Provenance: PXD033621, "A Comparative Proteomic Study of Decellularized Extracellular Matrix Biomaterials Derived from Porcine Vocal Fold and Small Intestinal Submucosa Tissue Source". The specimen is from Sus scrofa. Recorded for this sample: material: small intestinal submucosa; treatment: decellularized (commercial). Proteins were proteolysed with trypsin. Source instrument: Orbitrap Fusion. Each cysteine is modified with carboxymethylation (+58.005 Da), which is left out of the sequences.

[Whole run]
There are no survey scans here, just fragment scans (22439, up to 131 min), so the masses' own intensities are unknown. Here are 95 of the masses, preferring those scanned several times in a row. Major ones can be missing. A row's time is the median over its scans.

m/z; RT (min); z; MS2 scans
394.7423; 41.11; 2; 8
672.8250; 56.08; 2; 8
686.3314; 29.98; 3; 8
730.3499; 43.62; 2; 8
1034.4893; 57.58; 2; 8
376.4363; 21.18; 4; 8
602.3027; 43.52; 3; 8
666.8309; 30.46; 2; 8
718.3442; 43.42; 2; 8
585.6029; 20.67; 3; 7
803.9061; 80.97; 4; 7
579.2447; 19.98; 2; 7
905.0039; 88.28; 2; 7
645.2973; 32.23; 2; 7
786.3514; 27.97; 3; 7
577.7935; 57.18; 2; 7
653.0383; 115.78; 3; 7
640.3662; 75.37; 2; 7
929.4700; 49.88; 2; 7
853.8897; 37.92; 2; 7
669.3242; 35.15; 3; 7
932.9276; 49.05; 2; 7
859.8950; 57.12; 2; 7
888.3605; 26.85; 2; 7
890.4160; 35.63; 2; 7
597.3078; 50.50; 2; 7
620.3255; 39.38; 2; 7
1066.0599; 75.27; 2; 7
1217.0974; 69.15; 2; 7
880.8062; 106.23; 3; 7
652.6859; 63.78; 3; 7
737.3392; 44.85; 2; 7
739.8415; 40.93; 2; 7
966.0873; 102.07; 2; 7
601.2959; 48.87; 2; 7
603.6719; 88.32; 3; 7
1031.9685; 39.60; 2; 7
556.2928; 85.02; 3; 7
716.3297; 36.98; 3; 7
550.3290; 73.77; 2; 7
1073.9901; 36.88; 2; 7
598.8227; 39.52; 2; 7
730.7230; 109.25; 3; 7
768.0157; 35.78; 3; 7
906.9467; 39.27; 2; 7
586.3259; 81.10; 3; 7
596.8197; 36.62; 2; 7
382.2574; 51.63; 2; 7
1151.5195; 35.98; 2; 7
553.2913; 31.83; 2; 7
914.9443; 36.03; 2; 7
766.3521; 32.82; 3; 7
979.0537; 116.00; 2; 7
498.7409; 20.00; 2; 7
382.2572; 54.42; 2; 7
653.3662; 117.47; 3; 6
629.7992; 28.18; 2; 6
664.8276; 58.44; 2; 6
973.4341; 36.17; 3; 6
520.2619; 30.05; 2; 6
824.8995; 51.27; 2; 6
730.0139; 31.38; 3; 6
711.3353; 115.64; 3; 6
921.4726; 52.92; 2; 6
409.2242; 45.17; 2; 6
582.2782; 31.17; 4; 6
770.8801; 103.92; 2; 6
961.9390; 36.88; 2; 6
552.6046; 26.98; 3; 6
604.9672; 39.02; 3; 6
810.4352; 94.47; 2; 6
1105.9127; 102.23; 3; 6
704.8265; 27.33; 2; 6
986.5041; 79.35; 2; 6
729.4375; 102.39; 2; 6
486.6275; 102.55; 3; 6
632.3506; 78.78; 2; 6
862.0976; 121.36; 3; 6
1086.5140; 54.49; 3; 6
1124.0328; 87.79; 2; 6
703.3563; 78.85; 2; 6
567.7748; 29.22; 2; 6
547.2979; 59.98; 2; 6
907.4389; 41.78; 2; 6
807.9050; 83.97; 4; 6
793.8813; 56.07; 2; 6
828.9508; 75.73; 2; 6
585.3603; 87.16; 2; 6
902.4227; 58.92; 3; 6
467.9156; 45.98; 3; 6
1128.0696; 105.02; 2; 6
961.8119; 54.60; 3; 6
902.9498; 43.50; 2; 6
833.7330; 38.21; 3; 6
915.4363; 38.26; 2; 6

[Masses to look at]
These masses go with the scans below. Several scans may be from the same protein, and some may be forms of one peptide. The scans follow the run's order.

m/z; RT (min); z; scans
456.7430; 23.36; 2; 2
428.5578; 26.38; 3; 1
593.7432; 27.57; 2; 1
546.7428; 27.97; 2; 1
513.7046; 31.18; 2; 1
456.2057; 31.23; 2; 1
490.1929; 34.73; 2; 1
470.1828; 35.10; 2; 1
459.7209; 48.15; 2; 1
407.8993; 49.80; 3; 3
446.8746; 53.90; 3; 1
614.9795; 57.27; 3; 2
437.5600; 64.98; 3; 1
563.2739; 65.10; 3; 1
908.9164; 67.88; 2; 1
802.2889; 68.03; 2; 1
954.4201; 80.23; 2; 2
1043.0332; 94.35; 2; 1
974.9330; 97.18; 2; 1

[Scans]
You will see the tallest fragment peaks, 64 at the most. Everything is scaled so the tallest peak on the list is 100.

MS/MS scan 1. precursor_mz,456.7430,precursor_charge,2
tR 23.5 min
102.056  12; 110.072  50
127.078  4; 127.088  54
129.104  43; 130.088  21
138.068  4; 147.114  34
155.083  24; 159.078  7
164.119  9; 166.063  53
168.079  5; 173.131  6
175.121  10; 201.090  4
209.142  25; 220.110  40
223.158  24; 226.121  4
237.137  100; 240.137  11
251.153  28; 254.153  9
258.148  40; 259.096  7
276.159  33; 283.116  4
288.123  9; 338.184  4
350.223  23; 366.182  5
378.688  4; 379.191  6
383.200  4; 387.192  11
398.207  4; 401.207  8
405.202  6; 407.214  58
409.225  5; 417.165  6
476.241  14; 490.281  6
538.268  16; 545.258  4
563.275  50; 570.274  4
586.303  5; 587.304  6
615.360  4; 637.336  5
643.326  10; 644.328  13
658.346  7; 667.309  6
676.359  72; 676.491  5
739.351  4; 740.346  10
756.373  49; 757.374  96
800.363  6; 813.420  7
Annotation:
* 237.137 = b(2)
* 676.359 = y(6)
* 407.214 = y(7) 2+
* 563.275 = y(5)
* 110.072 = immonium H
* 129.104 = y(1)-H2O
* 258.148 = y(2)-H2O
* 147.114 = y(1)
* 276.159 = y(2)
* 251.153 = int. HL
* 209.142 = a(2)
* 223.158 = int. HL-CO
* 350.223 = b(3)
* 130.088 = y(1)-NH3
* 476.241 = y(4)
* 102.056 = immonium E
* 387.192 = y(3)-H2O
* 288.123 = int. SAE
* 401.207 = int. LSAE
* 658.346 = y(6)-H2O
* 813.420 = y(7)
* 159.078 = int. SA
* 259.096 = int. EE
* 405.202 = y(3)
* 490.281 = b(5)-H2O
* 417.165 = int. SAEE
* 409.225 = int. HLSA
* 637.336 = b(6)
* 545.258 = y(5)-H2O
* 338.184 = int. HLS
* 398.207 = y(7)-H2O 2+
* 201.090 = int. AE
Best hit: VHLSAEEK [very high]
Protein: Hemoglobin subunit beta (HBB, P02067) (or a close relative)

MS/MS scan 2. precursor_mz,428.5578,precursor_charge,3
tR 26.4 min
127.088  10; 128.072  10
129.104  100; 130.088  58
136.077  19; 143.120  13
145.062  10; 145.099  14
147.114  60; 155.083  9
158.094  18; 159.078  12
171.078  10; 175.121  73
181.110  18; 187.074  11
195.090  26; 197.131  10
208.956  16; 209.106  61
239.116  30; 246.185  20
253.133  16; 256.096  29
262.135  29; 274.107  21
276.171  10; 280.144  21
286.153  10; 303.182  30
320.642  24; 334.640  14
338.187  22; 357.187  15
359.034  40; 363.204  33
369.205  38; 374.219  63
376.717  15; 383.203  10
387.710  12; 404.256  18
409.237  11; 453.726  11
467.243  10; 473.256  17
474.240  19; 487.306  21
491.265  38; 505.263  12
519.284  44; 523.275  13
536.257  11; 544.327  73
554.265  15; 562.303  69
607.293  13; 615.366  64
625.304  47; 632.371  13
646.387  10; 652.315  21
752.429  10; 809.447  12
Annotation:
* 129.104 = y(1)-H2O
* 209.106 = b(2)
* 147.114 = y(1)
* 130.088 = y(1)-NH3
* 519.284 = y(5)
* 256.096 = int. DSA-H2O
* 262.135 = b(5) 2+
* 652.315 = b(6)
* 274.107 = int. DSA
* 280.144 = b(3)
* 246.185 = y(2)
* 404.256 = y(4)
* 181.110 = a(2)
* 253.133 = b(5)-H2O 2+
* 632.371 = y(6)
* 505.263 = b(5)-H2O
* 383.203 = b(7) 2+
Best hit: HAAKDEIDSAVK [very high]
Protein: Tryptophan--tRNA ligase, cytoplasmic (WARS1, A0A4X1TN96)
Probably mixed in: THVSEAVAQSTR (3+, m/z 429.22): y(1) 175.121, b(2) 239.116, y(2) 276.171, b(3) 338.187, y(3) 363.204, y(4) 491.265, b(5) 554.265, y(5) 562.303, b(6) 625.304

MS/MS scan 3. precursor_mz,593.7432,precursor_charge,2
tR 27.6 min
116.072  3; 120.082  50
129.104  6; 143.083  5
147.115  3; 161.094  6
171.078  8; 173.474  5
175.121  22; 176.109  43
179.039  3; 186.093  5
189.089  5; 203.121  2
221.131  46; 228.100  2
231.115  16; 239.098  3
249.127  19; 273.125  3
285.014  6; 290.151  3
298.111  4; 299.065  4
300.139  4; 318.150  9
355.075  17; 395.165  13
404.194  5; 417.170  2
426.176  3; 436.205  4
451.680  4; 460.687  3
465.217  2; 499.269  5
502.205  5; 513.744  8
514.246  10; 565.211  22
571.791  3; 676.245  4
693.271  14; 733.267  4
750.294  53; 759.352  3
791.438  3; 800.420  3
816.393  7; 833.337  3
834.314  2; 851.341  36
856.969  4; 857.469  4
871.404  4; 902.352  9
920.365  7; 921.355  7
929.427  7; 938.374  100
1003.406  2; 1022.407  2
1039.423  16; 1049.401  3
Annotation:
* 938.374 = y(8)
* 750.294 = y(6)
* 120.082 = immonium F
* 221.131 = a(2)
* 851.341 = y(7)
* 565.211 = y(4)
* 175.121 = y(1)
* 249.127 = b(2)
* 1039.423 = y(9)
* 231.115 = b(2)-H2O
* 693.271 = y(5)
* 318.150 = b(3)-H2O
* 171.078 = int. TS-H2O
* 920.365 = y(8)-H2O
* 921.355 = y(8)-NH3
* 161.094 = int. TS-CO
* 189.089 = int. TS
* 404.194 = y(3)
* 733.267 = y(6)-NH3
* 676.245 = y(5)-NH3
* 426.176 = y(7) 2+
* 460.687 = y(8)-H2O 2+
* 290.151 = y(2)
* 833.337 = y(7)-H2O
* 273.125 = y(2)-NH3
* 834.314 = y(7)-NH3
* 417.170 = y(7)-H2O 2+
Best hit: FTSTGQCNDR [very high]
Protein: Fibrillin-1 (FBN1, Q9TV36)

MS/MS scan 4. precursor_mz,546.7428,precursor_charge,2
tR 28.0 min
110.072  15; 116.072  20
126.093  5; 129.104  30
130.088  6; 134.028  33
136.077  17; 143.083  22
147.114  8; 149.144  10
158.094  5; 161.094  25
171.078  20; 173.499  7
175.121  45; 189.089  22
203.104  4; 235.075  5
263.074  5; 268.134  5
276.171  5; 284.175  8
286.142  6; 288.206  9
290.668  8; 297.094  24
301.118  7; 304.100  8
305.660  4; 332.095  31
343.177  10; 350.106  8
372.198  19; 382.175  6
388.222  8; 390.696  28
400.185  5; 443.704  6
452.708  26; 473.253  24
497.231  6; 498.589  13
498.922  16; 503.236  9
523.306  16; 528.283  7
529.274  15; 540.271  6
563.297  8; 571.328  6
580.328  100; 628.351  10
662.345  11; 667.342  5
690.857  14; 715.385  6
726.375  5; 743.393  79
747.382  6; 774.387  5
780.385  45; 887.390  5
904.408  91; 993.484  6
Annotation:
* 580.328 = y(5)
* 904.408 = y(7)
* 743.393 = y(6)
* 175.121 = y(1)
* 332.095 = b(3)-H2O
* 452.708 = y(7) 2+
* 161.094 = a(2)
* 189.089 = b(2)
* 171.078 = b(2)-H2O
* 372.198 = y(6) 2+
* 136.077 = immonium Y
* 523.306 = y(4)
* 503.236 = y(8) 2+
* 563.297 = y(5)-NH3
* 290.668 = y(5) 2+
* 350.106 = b(3)
* 887.390 = y(7)-NH3
* 158.094 = y(1)-NH3
* 263.074 = int. TC
Best hit: STCYGGYKR [very high]
Protein: Fibrillin-1 (FBN1, Q9TV36)

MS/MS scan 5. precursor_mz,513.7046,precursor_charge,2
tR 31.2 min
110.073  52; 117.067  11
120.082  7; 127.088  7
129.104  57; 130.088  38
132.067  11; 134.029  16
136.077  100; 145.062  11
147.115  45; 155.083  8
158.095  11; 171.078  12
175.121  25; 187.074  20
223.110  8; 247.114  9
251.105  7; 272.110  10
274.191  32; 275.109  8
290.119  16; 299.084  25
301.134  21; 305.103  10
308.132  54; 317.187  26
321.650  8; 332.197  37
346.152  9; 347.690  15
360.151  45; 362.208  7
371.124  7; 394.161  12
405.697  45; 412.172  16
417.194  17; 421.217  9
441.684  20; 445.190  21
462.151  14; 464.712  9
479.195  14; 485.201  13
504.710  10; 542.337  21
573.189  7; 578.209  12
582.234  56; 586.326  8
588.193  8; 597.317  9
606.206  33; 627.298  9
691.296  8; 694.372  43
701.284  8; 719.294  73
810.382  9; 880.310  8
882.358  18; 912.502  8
Annotation:
* 136.077 = immonium Y
* 719.294 = b(6)
* 129.104 = y(1)-H2O
* 582.234 = y(4)
* 308.132 = y(2)
* 110.073 = immonium H
* 360.151 = b(6) 2+
* 147.115 = y(1)
* 130.088 = y(1)-NH3
* 606.206 = b(5)
* 299.084 = int. HC
* 301.134 = int. YH
* 445.190 = b(4)
* 441.684 = y(6) 2+
* 882.358 = y(6)
* 417.194 = a(4)
* 290.119 = b(3)-H2O
* 412.172 = int. HCI
* 462.151 = int. YHC
* 485.201 = y(7) 2+
* 578.209 = a(5)
* 117.067 = a(2)
* 145.062 = b(2)
* 504.710 = precursor-H2O 2+
* 421.217 = y(3)
* 247.114 = int. CI-CO
* 691.296 = a(6)
* 223.110 = int. SY-CO
* 275.109 = int. CI
* 588.193 = b(5)-H2O
* 701.284 = b(6)-H2O
* 880.310 = b(7)
* 573.189 = int. HCIC
* 251.105 = int. SY
Best hit: GSYHCICK [very high]
Protein: Fibrillin-1 (FBN1, Q9TV36)

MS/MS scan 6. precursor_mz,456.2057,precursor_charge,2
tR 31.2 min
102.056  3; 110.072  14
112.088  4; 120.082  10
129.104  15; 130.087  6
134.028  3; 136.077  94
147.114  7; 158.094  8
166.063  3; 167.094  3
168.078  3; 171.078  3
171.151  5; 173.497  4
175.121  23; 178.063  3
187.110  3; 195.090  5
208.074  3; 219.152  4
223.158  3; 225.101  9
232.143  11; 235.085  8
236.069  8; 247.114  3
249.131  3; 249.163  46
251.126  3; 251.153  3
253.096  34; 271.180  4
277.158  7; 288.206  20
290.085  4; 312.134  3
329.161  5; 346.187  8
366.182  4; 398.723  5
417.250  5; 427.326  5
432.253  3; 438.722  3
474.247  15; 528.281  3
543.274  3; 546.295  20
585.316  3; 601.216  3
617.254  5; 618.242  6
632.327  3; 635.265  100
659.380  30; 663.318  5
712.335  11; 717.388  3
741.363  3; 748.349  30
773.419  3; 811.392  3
Annotation:
* 635.265 = y(5)
* 136.077 = immonium Y
* 249.163 = a(2)
* 748.349 = y(6)
* 175.121 = y(1)
* 474.247 = y(4)
* 232.143 = y(2)
* 346.187 = y(3)
* 158.094 = y(1)-NH3
* 277.158 = b(2)
* 618.242 = y(5)-NH3
* 329.161 = y(3)-NH3
* 290.085 = int. CQ
* 112.088 = immonium R-NH3
Best hit: YLCQNGR [very high]
Protein: a variant or close relative of Fibrillin-1 (FBN1, Q9TV36)
Probably mixed in: DHIEEIR (2+, m/z 456.23): b(2) 253.096, y(2) 288.206, b(3) 366.182, y(3) 417.250, y(4) 546.295, y(5) 659.380

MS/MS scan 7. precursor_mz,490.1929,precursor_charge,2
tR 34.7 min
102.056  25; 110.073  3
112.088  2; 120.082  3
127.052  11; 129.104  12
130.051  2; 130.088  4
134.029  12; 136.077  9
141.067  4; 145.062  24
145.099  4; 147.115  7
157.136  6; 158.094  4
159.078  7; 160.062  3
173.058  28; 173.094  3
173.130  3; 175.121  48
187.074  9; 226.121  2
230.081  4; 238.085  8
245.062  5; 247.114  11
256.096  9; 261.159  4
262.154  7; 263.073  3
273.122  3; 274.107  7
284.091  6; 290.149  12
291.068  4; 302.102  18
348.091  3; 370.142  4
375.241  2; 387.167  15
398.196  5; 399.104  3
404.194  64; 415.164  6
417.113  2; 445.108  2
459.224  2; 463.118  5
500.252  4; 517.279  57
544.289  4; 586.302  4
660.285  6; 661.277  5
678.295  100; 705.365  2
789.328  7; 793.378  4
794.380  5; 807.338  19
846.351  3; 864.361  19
Annotation:
* 678.295 = y(5)
* 404.194 = y(3)
* 517.279 = y(4)
* 175.121 = y(1)
* 173.058 = b(2)
* 102.056 = immonium E
* 145.062 = a(2)
* 807.338 = y(6)
* 864.361 = y(7)
* 302.102 = b(3)
* 387.167 = y(3)-NH3
* 290.149 = y(2)
* 187.074 = int. GE
* 159.078 = int. GE-CO
* 789.328 = y(6)-H2O
* 274.107 = a(3)
* 284.091 = b(3)-H2O
* 660.285 = y(5)-H2O
* 463.118 = b(4)
* 158.094 = y(1)-NH3
* 500.252 = y(4)-NH3
* 291.068 = int. EC
* 230.081 = int. ND
* 273.122 = y(2)-NH3
* 846.351 = y(7)-H2O
* 348.091 = int. GEC
* 263.073 = int. EC-CO
* 112.088 = immonium R-NH3
* 445.108 = b(4)-H2O
Best hit: N[Deamidated]GECINDR [very high]
Protein: Fibrillin-1 (FBN1, Q9TV36)

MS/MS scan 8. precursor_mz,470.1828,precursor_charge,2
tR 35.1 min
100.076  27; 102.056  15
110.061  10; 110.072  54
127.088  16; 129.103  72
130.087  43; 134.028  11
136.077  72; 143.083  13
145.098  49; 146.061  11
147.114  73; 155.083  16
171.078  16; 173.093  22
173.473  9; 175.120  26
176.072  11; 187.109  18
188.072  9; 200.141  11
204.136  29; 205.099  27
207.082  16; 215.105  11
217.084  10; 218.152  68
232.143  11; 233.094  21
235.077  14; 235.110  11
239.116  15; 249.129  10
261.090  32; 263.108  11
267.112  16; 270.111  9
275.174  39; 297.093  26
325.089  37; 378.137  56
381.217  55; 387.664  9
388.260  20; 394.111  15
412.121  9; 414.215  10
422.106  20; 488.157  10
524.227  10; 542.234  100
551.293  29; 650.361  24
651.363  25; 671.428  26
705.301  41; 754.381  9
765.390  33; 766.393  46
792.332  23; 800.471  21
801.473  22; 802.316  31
Annotation:
* 542.234 = y(4)
* 147.114 = y(1)
* 129.103 = y(1)-H2O
* 136.077 = immonium Y
* 218.152 = y(2)
* 381.217 = y(3)
* 130.087 = y(1)-NH3
* 705.301 = y(5)
* 792.332 = y(6)
* 207.082 = a(2)
* 171.078 = b(2)-CH4SO
* 394.111 = int. SYC-H2O
* 235.077 = b(2)
* 200.141 = y(2)-H2O
* 263.108 = y(4)-NH3 2+
* 488.157 = int. YCY
* 524.227 = y(4)-H2O
* 412.121 = int. SYC
* 387.664 = y(6)-H2O 2+
Best hit: M[Oxidation]SYCYAK [very high]
Protein: Fibrillin-1 (FBN1, Q9TV36)

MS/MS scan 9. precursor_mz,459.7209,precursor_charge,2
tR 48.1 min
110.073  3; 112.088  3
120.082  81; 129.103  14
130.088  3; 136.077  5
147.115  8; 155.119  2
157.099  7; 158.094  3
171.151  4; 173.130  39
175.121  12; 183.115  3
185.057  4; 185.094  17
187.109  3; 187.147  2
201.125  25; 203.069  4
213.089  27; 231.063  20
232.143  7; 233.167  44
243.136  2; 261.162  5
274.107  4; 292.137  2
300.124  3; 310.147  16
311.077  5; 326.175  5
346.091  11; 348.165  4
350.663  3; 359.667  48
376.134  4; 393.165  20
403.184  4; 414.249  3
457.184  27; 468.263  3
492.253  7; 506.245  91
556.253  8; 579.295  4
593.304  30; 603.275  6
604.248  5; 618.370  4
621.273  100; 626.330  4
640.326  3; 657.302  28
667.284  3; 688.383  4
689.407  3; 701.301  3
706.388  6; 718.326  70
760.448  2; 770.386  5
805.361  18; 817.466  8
Annotation:
* 621.273 = y(5)
* 506.245 = y(4)
* 718.326 = y(6)
* 359.667 = y(6) 2+
* 173.130 = a(2)
* 213.089 = int. PD
* 201.125 = b(2)
* 805.361 = y(7)
* 185.094 = int. SP
* 175.121 = y(1)
* 232.143 = y(2)
* 157.099 = int. SP-CO
* 604.248 = y(5)-NH3
* 326.175 = int. PDL
* 376.134 = y(3)-NH3
* 403.184 = y(7) 2+
* 350.663 = y(6)-H2O 2+
* 112.088 = immonium R-NH3
* 158.094 = y(1)-NH3
* 300.124 = int. SPD
* 701.301 = y(6)-NH3
* 183.115 = b(2)-H2O
Best hit: ISPDLCGR [very high]
Protein: Fibrillin-1 (FBN1, Q9TV36)

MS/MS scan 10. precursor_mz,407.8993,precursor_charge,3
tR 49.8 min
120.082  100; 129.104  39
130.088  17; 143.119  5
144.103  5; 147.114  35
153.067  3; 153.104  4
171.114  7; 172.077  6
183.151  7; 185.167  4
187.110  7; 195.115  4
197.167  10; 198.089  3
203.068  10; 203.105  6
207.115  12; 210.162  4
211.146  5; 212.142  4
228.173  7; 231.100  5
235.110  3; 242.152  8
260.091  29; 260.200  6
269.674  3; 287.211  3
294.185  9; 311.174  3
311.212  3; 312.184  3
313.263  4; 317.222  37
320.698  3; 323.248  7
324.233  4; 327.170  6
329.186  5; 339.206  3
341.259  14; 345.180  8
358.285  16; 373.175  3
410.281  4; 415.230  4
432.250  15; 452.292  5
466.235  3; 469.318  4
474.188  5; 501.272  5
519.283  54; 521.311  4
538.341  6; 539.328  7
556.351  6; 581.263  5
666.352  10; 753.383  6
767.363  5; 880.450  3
Annotation:
* 120.082 = immonium F
* 519.283 = y(5)
* 129.104 = y(1)-H2O
* 317.222 = y(3)
* 147.114 = y(1)
* 260.091 = int. SDG
* 130.088 = y(1)-NH3
* 432.250 = y(4)
* 341.259 = b(3)
* 207.115 = int. SF-CO
* 666.352 = y(6)
* 203.068 = int. SD
* 242.152 = int. LQ
* 323.248 = b(3)-H2O
* 171.114 = int. GL
* 228.173 = b(2)
* 539.328 = b(5)-NH3
* 260.200 = y(2)
* 753.383 = y(7)
* 538.341 = b(5)-H2O
* 556.351 = b(5)
* 501.272 = y(5)-H2O
* 452.292 = b(4)-NH3
* 143.119 = int. GL-CO
* 211.146 = b(2)-NH3
* 329.186 = int. LQS
* 324.233 = b(3)-NH3
* 313.263 = a(3)
* 210.162 = b(2)-H2O
* 469.318 = b(4)
* 373.175 = int. SDGL
* 235.110 = int. SF
* 311.174 = int. LQS-H2O
* 269.674 = b(5)-H2O 2+
Best hit: KVLQSFSDGLK [very high]
Protein: Hemoglobin subunit beta (HBB, P02067) (or a close relative)

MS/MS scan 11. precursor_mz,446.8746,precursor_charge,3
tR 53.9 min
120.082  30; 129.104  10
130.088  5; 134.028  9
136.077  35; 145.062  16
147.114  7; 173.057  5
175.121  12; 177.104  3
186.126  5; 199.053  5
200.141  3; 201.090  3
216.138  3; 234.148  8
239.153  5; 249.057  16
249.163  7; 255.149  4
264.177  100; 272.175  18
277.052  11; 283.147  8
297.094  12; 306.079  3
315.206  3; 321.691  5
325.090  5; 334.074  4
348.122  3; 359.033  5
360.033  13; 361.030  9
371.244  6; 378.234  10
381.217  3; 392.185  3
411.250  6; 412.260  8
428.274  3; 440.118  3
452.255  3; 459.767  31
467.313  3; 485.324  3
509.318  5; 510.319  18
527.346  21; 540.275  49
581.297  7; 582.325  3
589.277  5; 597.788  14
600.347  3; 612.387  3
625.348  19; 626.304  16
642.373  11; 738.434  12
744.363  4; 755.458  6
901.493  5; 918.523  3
Annotation:
* 264.177 = y(4) 2+
* 540.275 = y(8) 2+
* 136.077 = immonium Y
* 459.767 = y(7) 2+
* 527.346 = y(4)
* 625.348 = y(5)-NH3
* 510.319 = y(4)-NH3
* 272.175 = y(2)
* 145.062 = b(2)
* 626.304 = y(10) 2+
* 249.057 = int. N[Deamidated]C-CO
* 597.788 = y(9) 2+
* 738.434 = y(6)-NH3
* 297.094 = int. CY-CO
* 175.121 = y(1)
* 277.052 = int. N[Deamidated]C
* 642.373 = y(5)
* 378.234 = y(6) 2+
* 411.250 = y(3)-NH3
* 755.458 = y(6)
* 321.691 = y(5) 2+
* 901.493 = y(7)-NH3
* 325.090 = int. CY
* 173.057 = int. GN[Deamidated]
* 589.277 = y(9)-NH3 2+
* 334.074 = int. GN[Deamidated]C
* 255.149 = y(2)-NH3
* 428.274 = y(3)
* 918.523 = y(7)
* 392.185 = int. YLD
* 440.118 = int. N[Deamidated]CY
Best hit: SGN[Deamidated]CYLDVRPR [very high]
Protein: Fibrillin-1 (FBN1, Q9TV36)

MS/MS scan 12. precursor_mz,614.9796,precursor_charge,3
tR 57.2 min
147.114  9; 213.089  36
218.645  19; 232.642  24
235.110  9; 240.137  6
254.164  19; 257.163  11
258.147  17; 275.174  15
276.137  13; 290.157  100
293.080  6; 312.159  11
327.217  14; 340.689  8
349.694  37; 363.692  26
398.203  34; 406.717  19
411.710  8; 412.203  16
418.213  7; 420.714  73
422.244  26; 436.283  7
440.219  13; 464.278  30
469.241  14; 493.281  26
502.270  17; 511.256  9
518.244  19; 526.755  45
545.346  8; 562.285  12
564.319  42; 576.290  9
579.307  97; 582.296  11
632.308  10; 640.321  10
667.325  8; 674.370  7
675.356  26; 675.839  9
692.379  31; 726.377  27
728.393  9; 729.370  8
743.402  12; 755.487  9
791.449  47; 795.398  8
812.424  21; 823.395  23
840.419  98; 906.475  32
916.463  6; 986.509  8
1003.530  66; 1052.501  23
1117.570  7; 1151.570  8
Annotation:
* 290.157 = b(5) 2+
* 840.419 = b(7)
* 579.307 = b(5)
* 420.714 = b(7) 2+
* 1003.530 = y(9)
* 791.449 = y(7)
* 526.755 = b(9) 2+
* 564.319 = y(5)
* 213.089 = int. PD
* 906.475 = y(8)
* 692.379 = y(6)
* 464.278 = b(4)
* 726.377 = b(6)
* 675.356 = y(6)-NH3
* 493.281 = y(4)
* 422.244 = y(3)
* 363.692 = b(6) 2+
* 232.642 = b(4) 2+
* 823.395 = b(7)-NH3
* 1052.501 = b(9)
* 812.424 = a(7)
* 518.244 = b(9)-NH3 2+
* 502.270 = y(9) 2+
* 258.147 = y(2)-NH3
* 412.203 = b(7)-NH3 2+
* 275.174 = y(2)
* 469.241 = b(8) 2+
* 327.217 = b(3)
* 276.137 = int. FQ
* 440.219 = int. PDVQ
* 562.285 = b(5)-NH3
* 312.159 = int. PDV
* 582.296 = int. PDVQAA
* 257.163 = y(2)-H2O
* 640.321 = b(11) 2+
* 511.256 = int. PDVQA
* 147.114 = y(1)
* 576.290 = b(10) 2+
* 675.839 = b(12) 2+
* 1151.570 = b(10)
* 667.325 = b(12)-NH3 2+
* 986.509 = y(9)-NH3
* 411.710 = b(7)-H2O 2+
* 1117.570 = y(10)
* 436.283 = a(4)
* 418.213 = int. QAAF
Best hit: RLGHDFNPDVQAAFQK [very high]
Protein: Hemoglobin subunit beta (HBB, P02067) (or a close relative)

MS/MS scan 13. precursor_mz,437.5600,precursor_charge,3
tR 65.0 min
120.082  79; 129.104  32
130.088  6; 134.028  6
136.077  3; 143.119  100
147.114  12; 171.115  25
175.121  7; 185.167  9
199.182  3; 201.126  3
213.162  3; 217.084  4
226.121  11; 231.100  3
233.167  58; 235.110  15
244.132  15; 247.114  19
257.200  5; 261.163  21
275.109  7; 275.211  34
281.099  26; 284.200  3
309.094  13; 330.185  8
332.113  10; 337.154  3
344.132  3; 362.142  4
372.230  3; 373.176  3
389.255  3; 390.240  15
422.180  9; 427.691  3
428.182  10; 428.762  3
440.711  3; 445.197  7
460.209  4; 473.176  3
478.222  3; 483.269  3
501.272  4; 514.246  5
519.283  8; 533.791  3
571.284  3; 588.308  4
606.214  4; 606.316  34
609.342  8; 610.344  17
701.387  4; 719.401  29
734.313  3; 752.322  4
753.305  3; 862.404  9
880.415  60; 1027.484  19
Annotation:
* 143.119 = a(2)
* 120.082 = immonium F
* 880.415 = y(7)
* 233.167 = int. LF-CO
* 606.316 = y(5)
* 275.211 = y(2)
* 129.104 = y(1)-H2O
* 719.401 = y(6)
* 281.099 = int. FC-CO
* 171.115 = b(2)
* 261.163 = int. LF
* 247.114 = int. CL-CO
* 1027.484 = y(8)
* 244.132 = int. DK
* 390.240 = y(3)
* 309.094 = int. FC
* 147.114 = y(1)
* 332.113 = int. SED
* 422.180 = int. LFC
* 862.404 = y(7)-H2O
* 185.167 = int. VL-CO
* 519.283 = y(4)
* 275.109 = int. CL
* 445.197 = int. LSED
* 130.088 = y(1)-NH3
* 257.200 = y(2)-H2O
* 514.246 = y(8) 2+
* 460.209 = int. SEDK
* 501.272 = y(4)-H2O
* 701.387 = y(6)-H2O
* 362.142 = int. CLS
* 588.308 = y(5)-H2O
* 217.084 = int. SE
* 373.176 = int. EDK
* 213.162 = int. VL
* 201.126 = int. LS
* 440.711 = y(7) 2+
* 284.200 = b(3)
* 372.230 = y(3)-H2O
* 344.132 = int. CLS-H2O
Best hit: AVLFCLSEDKK [very high]
Protein: Cofilin-1 (CFL1, P10668)

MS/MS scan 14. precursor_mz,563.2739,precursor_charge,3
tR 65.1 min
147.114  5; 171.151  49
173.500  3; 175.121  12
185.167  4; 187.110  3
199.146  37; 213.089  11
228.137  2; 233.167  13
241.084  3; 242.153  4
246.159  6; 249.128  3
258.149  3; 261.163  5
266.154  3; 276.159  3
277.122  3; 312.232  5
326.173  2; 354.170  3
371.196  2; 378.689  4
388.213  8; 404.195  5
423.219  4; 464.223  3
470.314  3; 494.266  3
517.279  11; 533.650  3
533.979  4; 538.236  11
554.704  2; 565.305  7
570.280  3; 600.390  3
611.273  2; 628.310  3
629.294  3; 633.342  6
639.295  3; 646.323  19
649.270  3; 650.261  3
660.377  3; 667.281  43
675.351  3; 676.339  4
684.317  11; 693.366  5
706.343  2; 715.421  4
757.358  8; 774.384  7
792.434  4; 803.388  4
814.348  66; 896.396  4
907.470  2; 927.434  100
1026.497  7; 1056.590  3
Annotation:
* 684.317 = b(6)
* 565.305 = y(5)
* 147.114 = y(1)
* 693.366 = y(6)
* 792.434 = y(7)
* 676.339 = y(6)-NH3
* 896.396 = b(8)
* 258.149 = y(2)-H2O
* 276.159 = y(2)
* 494.266 = y(4)
* 907.470 = y(8)
Best hit: LGHDFNPDVQAAFQ[Deamidated]K [very high]
Protein: Hemoglobin subunit beta (HBB, P02067) (or a close relative)

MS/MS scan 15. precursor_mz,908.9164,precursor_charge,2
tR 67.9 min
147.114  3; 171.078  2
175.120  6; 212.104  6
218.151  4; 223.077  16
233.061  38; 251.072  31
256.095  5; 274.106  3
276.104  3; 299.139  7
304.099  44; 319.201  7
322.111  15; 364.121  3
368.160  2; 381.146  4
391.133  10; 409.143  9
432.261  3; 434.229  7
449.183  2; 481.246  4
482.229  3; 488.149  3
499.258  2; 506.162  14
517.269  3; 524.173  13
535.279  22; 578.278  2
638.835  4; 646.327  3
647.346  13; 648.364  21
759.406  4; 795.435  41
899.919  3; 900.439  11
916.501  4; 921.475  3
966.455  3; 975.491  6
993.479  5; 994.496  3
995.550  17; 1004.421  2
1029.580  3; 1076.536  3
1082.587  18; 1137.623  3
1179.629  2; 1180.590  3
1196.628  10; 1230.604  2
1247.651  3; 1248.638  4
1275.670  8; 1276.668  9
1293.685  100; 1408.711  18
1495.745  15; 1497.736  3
Annotation:
* 1293.685 = y(12)
* 304.099 = b(3)-H2O
* 795.435 = y(7)
* 233.061 = b(2)-H2O
* 251.072 = b(2)
* 535.279 = y(5)
* 648.364 = y(6)
* 1082.587 = y(10)
* 1408.711 = y(13)
* 995.550 = y(9)
* 223.077 = a(2)
* 322.111 = b(3)
* 1495.745 = y(14)
* 506.162 = b(5)-H2O
* 524.173 = b(5)
* 647.346 = y(12) 2+
* 391.133 = b(4)-H2O
* 1196.628 = y(11)
* 409.143 = b(4)
* 1276.668 = y(12)-NH3
* 1275.670 = y(12)-H2O
* 434.229 = y(4)
* 299.139 = int. PNS
* 319.201 = y(3)
* 212.104 = int. PN
* 256.095 = int. ASD-H2O
* 638.835 = y(12)-NH3 2+
* 218.151 = y(2)
* 381.146 = a(4)
* 274.106 = int. ASD
* 646.327 = int. PNSSIF
* 147.114 = y(1)
* 517.269 = y(5)-H2O
* 899.919 = precursor-H2O 2+
* 499.258 = int. PNSSI
Best hit: M[Dioxidation]SASDPNSSIFLTDTAK [high]
Protein: Tryptophan--tRNA ligase, cytoplasmic (WARS1, A0A4X1TN96)

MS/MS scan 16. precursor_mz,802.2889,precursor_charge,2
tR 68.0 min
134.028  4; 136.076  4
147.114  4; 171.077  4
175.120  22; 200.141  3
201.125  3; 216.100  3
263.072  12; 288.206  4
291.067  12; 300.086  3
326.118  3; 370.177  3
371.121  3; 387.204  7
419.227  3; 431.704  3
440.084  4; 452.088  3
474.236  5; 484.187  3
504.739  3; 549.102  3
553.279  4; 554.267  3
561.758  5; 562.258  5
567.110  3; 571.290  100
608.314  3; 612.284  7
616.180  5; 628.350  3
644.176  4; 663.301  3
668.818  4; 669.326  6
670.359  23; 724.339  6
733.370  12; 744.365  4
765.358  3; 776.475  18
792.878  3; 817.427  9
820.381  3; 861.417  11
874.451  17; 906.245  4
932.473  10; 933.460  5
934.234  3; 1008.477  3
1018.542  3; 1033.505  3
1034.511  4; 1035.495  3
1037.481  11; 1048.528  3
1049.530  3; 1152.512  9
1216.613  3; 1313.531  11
Annotation:
* 571.290 = y(5)
* 670.359 = y(6)
* 175.120 = y(1)
* 874.451 = y(8)
* 263.072 = a(2)
* 291.067 = b(2)
* 1037.481 = y(9)
* 1313.531 = y(11)
* 1152.512 = y(10)
* 817.427 = y(7)
* 387.204 = y(3)
* 474.236 = y(4)
* 440.084 = int. CDM[Dioxidation]
* 553.279 = y(5)-H2O
* 906.245 = a(7)
* 134.028 = a(1)
* 934.234 = b(7)
* 549.102 = b(4)-H2O
* 567.110 = b(4)
* 554.267 = y(5)-NH3
* 452.088 = b(3)
* 370.177 = y(3)-NH3
Best hit: CECDM[Dioxidation]GFVPSPDR [high]
Protein: a variant or close relative of Fibrillin-1 (FBN1, Q9TV36)

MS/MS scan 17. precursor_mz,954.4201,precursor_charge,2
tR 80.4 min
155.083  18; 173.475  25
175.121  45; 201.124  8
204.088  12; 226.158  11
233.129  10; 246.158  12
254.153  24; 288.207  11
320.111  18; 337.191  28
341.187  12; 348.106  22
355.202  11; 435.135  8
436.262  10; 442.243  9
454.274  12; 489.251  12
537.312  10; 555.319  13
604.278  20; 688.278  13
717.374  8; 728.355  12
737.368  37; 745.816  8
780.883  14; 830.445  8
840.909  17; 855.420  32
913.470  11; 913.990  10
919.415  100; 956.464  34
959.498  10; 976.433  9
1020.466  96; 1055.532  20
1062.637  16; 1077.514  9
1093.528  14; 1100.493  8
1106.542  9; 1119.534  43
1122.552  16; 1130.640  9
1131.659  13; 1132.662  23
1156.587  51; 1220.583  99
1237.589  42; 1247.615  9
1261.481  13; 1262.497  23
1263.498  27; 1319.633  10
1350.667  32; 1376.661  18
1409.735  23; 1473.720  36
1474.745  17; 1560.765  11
Annotation:
* 919.415 = y(7)
* 1220.583 = y(10)
* 1020.466 = y(8)
* 1156.587 = y(10)-CH4SO
* 175.121 = y(1)
* 1119.534 = y(9)
* 737.368 = y(13) 2+
* 1473.720 = y(13)
* 956.464 = y(8)-CH4SO
* 254.153 = int. PGV
* 1409.735 = y(13)-CH4SO
* 348.106 = b(2)
* 1055.532 = y(9)-CH4SO
* 155.083 = int. PG
* 1376.661 = y(12)
* 320.111 = a(2)
* 780.883 = y(14) 2+
* 688.278 = b(6)
* 555.319 = int. PGVTVT
* 341.187 = int. SPGV
* 728.355 = y(13)-H2O 2+
* 454.274 = int. PGVTV
* 288.207 = y(2)
* 1560.765 = y(14)
* 355.202 = int. PGVT
* 1319.633 = y(11)
* 201.124 = int. VT
* 435.135 = b(3)
Best hit: CWSPGVTVTPEM[Oxidation]CPIR [very high]
Protein: Fibrillin-1 (FBN1, Q9TV36)
Probably mixed in: AEDGSVIDYELIDQDAR (2+, m/z 954.94): y(2) 246.158, y(4) 489.251, y(5) 604.278, y(7) 830.445, y(8) 959.498, y(9) 1122.552, y(10) 1237.589, y(11) 1350.667

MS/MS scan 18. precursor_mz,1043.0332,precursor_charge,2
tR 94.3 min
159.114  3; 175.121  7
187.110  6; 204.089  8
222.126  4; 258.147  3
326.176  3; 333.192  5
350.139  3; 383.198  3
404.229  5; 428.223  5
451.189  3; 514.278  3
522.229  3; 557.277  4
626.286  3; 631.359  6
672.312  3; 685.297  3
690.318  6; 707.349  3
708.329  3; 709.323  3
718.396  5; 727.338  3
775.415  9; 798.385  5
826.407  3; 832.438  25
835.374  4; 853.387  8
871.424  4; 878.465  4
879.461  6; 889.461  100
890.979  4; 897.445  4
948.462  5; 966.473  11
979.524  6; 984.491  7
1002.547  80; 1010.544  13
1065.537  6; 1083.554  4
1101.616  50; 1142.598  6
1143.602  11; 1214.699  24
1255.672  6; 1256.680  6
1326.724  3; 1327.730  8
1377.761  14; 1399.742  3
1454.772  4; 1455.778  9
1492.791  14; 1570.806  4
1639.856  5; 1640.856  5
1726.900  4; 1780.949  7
Annotation:
* 889.461 = y(11)
* 1002.547 = y(12)
* 1101.616 = y(13)
* 832.438 = y(10)
* 1214.699 = y(14)
* 1492.791 = y(16)
* 1377.761 = y(15)
* 966.473 = b(9)-H2O
* 775.415 = y(9)
* 853.387 = b(8)-H2O
* 175.121 = y(1)
* 690.318 = b(7)-H2O
* 187.110 = b(2)
* 1065.537 = b(10)-H2O
* 631.359 = y(7)
* 428.223 = b(5)-H2O
* 1640.856 = y(17) isotope
* 718.396 = y(8)
* 333.192 = y(3)
* 1639.856 = y(17)
* 404.229 = y(4)
* 1726.900 = y(18)
* 1083.554 = b(10)
* 708.329 = b(7)
* 258.147 = b(3)
* 451.189 = int. TSFD
* 159.114 = a(2)
* 350.139 = int. SFD
Best hit: SVATSFDYLVIGGGSGGLASAR [very high]
Protein: Glutathione reductase (GSR, A0A8D1Q9F8)

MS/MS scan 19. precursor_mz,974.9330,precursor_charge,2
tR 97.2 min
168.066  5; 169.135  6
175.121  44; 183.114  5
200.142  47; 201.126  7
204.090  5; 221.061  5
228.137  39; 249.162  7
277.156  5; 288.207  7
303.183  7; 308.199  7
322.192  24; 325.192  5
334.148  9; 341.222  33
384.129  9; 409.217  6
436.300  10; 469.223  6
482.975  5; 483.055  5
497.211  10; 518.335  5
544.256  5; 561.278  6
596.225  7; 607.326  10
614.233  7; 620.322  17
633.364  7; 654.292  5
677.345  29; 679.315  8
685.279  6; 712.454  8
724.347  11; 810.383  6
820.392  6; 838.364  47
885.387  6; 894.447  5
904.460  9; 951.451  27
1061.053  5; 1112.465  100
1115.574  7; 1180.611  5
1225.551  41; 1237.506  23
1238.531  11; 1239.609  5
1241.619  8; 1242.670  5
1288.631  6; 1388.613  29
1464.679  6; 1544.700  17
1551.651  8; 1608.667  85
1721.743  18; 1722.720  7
Annotation:
* 1112.465 = y(9)
* 1608.667 = y(13)
* 838.364 = y(7)
* 200.142 = a(2)
* 175.121 = y(1)
* 1225.551 = y(10)
* 228.137 = b(2)
* 341.222 = b(3)
* 1388.613 = y(11)
* 677.345 = y(6)
* 951.451 = y(8)
* 1721.743 = y(14)
* 620.322 = y(5)
* 724.347 = b(6)
* 497.211 = int. IGM[Dioxidation]Y
* 384.129 = int. GM[Dioxidation]Y
* 334.148 = int. IGM[Dioxidation]
* 1551.651 = y(12)
* 249.162 = int. YI-CO
* 303.183 = y(2)
* 561.278 = b(5)
* 820.392 = b(7)-NH3
* 544.256 = b(5)-NH3
* 277.156 = int. YI
* 221.061 = int. GM[Dioxidation]
Best hit: NLIGM[Dioxidation]YICICGPGYQR [high]
Protein: Fibrillin-1 (FBN1, Q9TV36)

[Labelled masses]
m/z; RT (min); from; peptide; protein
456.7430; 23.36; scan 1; VHLSAEEK; HBB (or a close relative)
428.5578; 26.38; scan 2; HAAKDEIDSAVK; WARS1
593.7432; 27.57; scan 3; FTSTGQCNDR; FBN1
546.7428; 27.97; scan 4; STCYGGYKR; FBN1
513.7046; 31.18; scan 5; GSYHCICK; FBN1
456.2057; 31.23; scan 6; YLCQNGR; a variant or close relative of FBN1
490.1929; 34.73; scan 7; N[Deamidated]GECINDR; FBN1
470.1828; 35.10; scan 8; M[Oxidation]SYCYAK; FBN1
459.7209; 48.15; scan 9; ISPDLCGR; FBN1
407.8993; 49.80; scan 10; KVLQSFSDGLK; HBB (or a close relative)
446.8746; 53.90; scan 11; SGN[Deamidated]CYLDVRPR; FBN1
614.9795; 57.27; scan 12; RLGHDFNPDVQAAFQK; HBB (or a close relative)
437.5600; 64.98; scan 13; AVLFCLSEDKK; CFL1
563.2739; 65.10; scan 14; LGHDFNPDVQAAFQ[Deamidated]K; HBB (or a close relative)
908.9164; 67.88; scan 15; M[Dioxidation]SASDPNSSIFLTDTAK; WARS1
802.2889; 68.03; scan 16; CECDM[Dioxidation]GFVPSPDR; a variant or close relative of FBN1
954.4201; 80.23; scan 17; CWSPGVTVTPEM[Oxidation]CPIR; FBN1
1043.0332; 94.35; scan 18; SVATSFDYLVIGGGSGGLASAR; GSR
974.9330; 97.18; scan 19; NLIGM[Dioxidation]YICICGPGYQR; FBN1

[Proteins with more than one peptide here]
- Scans 1, 10, 12 and 14: 4 peptides of Hemoglobin subunit beta (HBB, P02067). These scans cover residues 2-9, 67-77 and 118-133 of its 147 residues. 2 of the peptides could also come from a close relative.
- Scans 2 and 15: 2 peptides of Tryptophan--tRNA ligase, cytoplasmic (WARS1, A0A4X1TN96). These scans cover residues 35-46 and 355-371 of its 482 residues.
- Scans 3, 4, 5, 6, 7, 8, 9, 11, 16, 17 and 19: 11 peptides of Fibrillin-1 (FBN1, Q9TV36) or of its close relatives.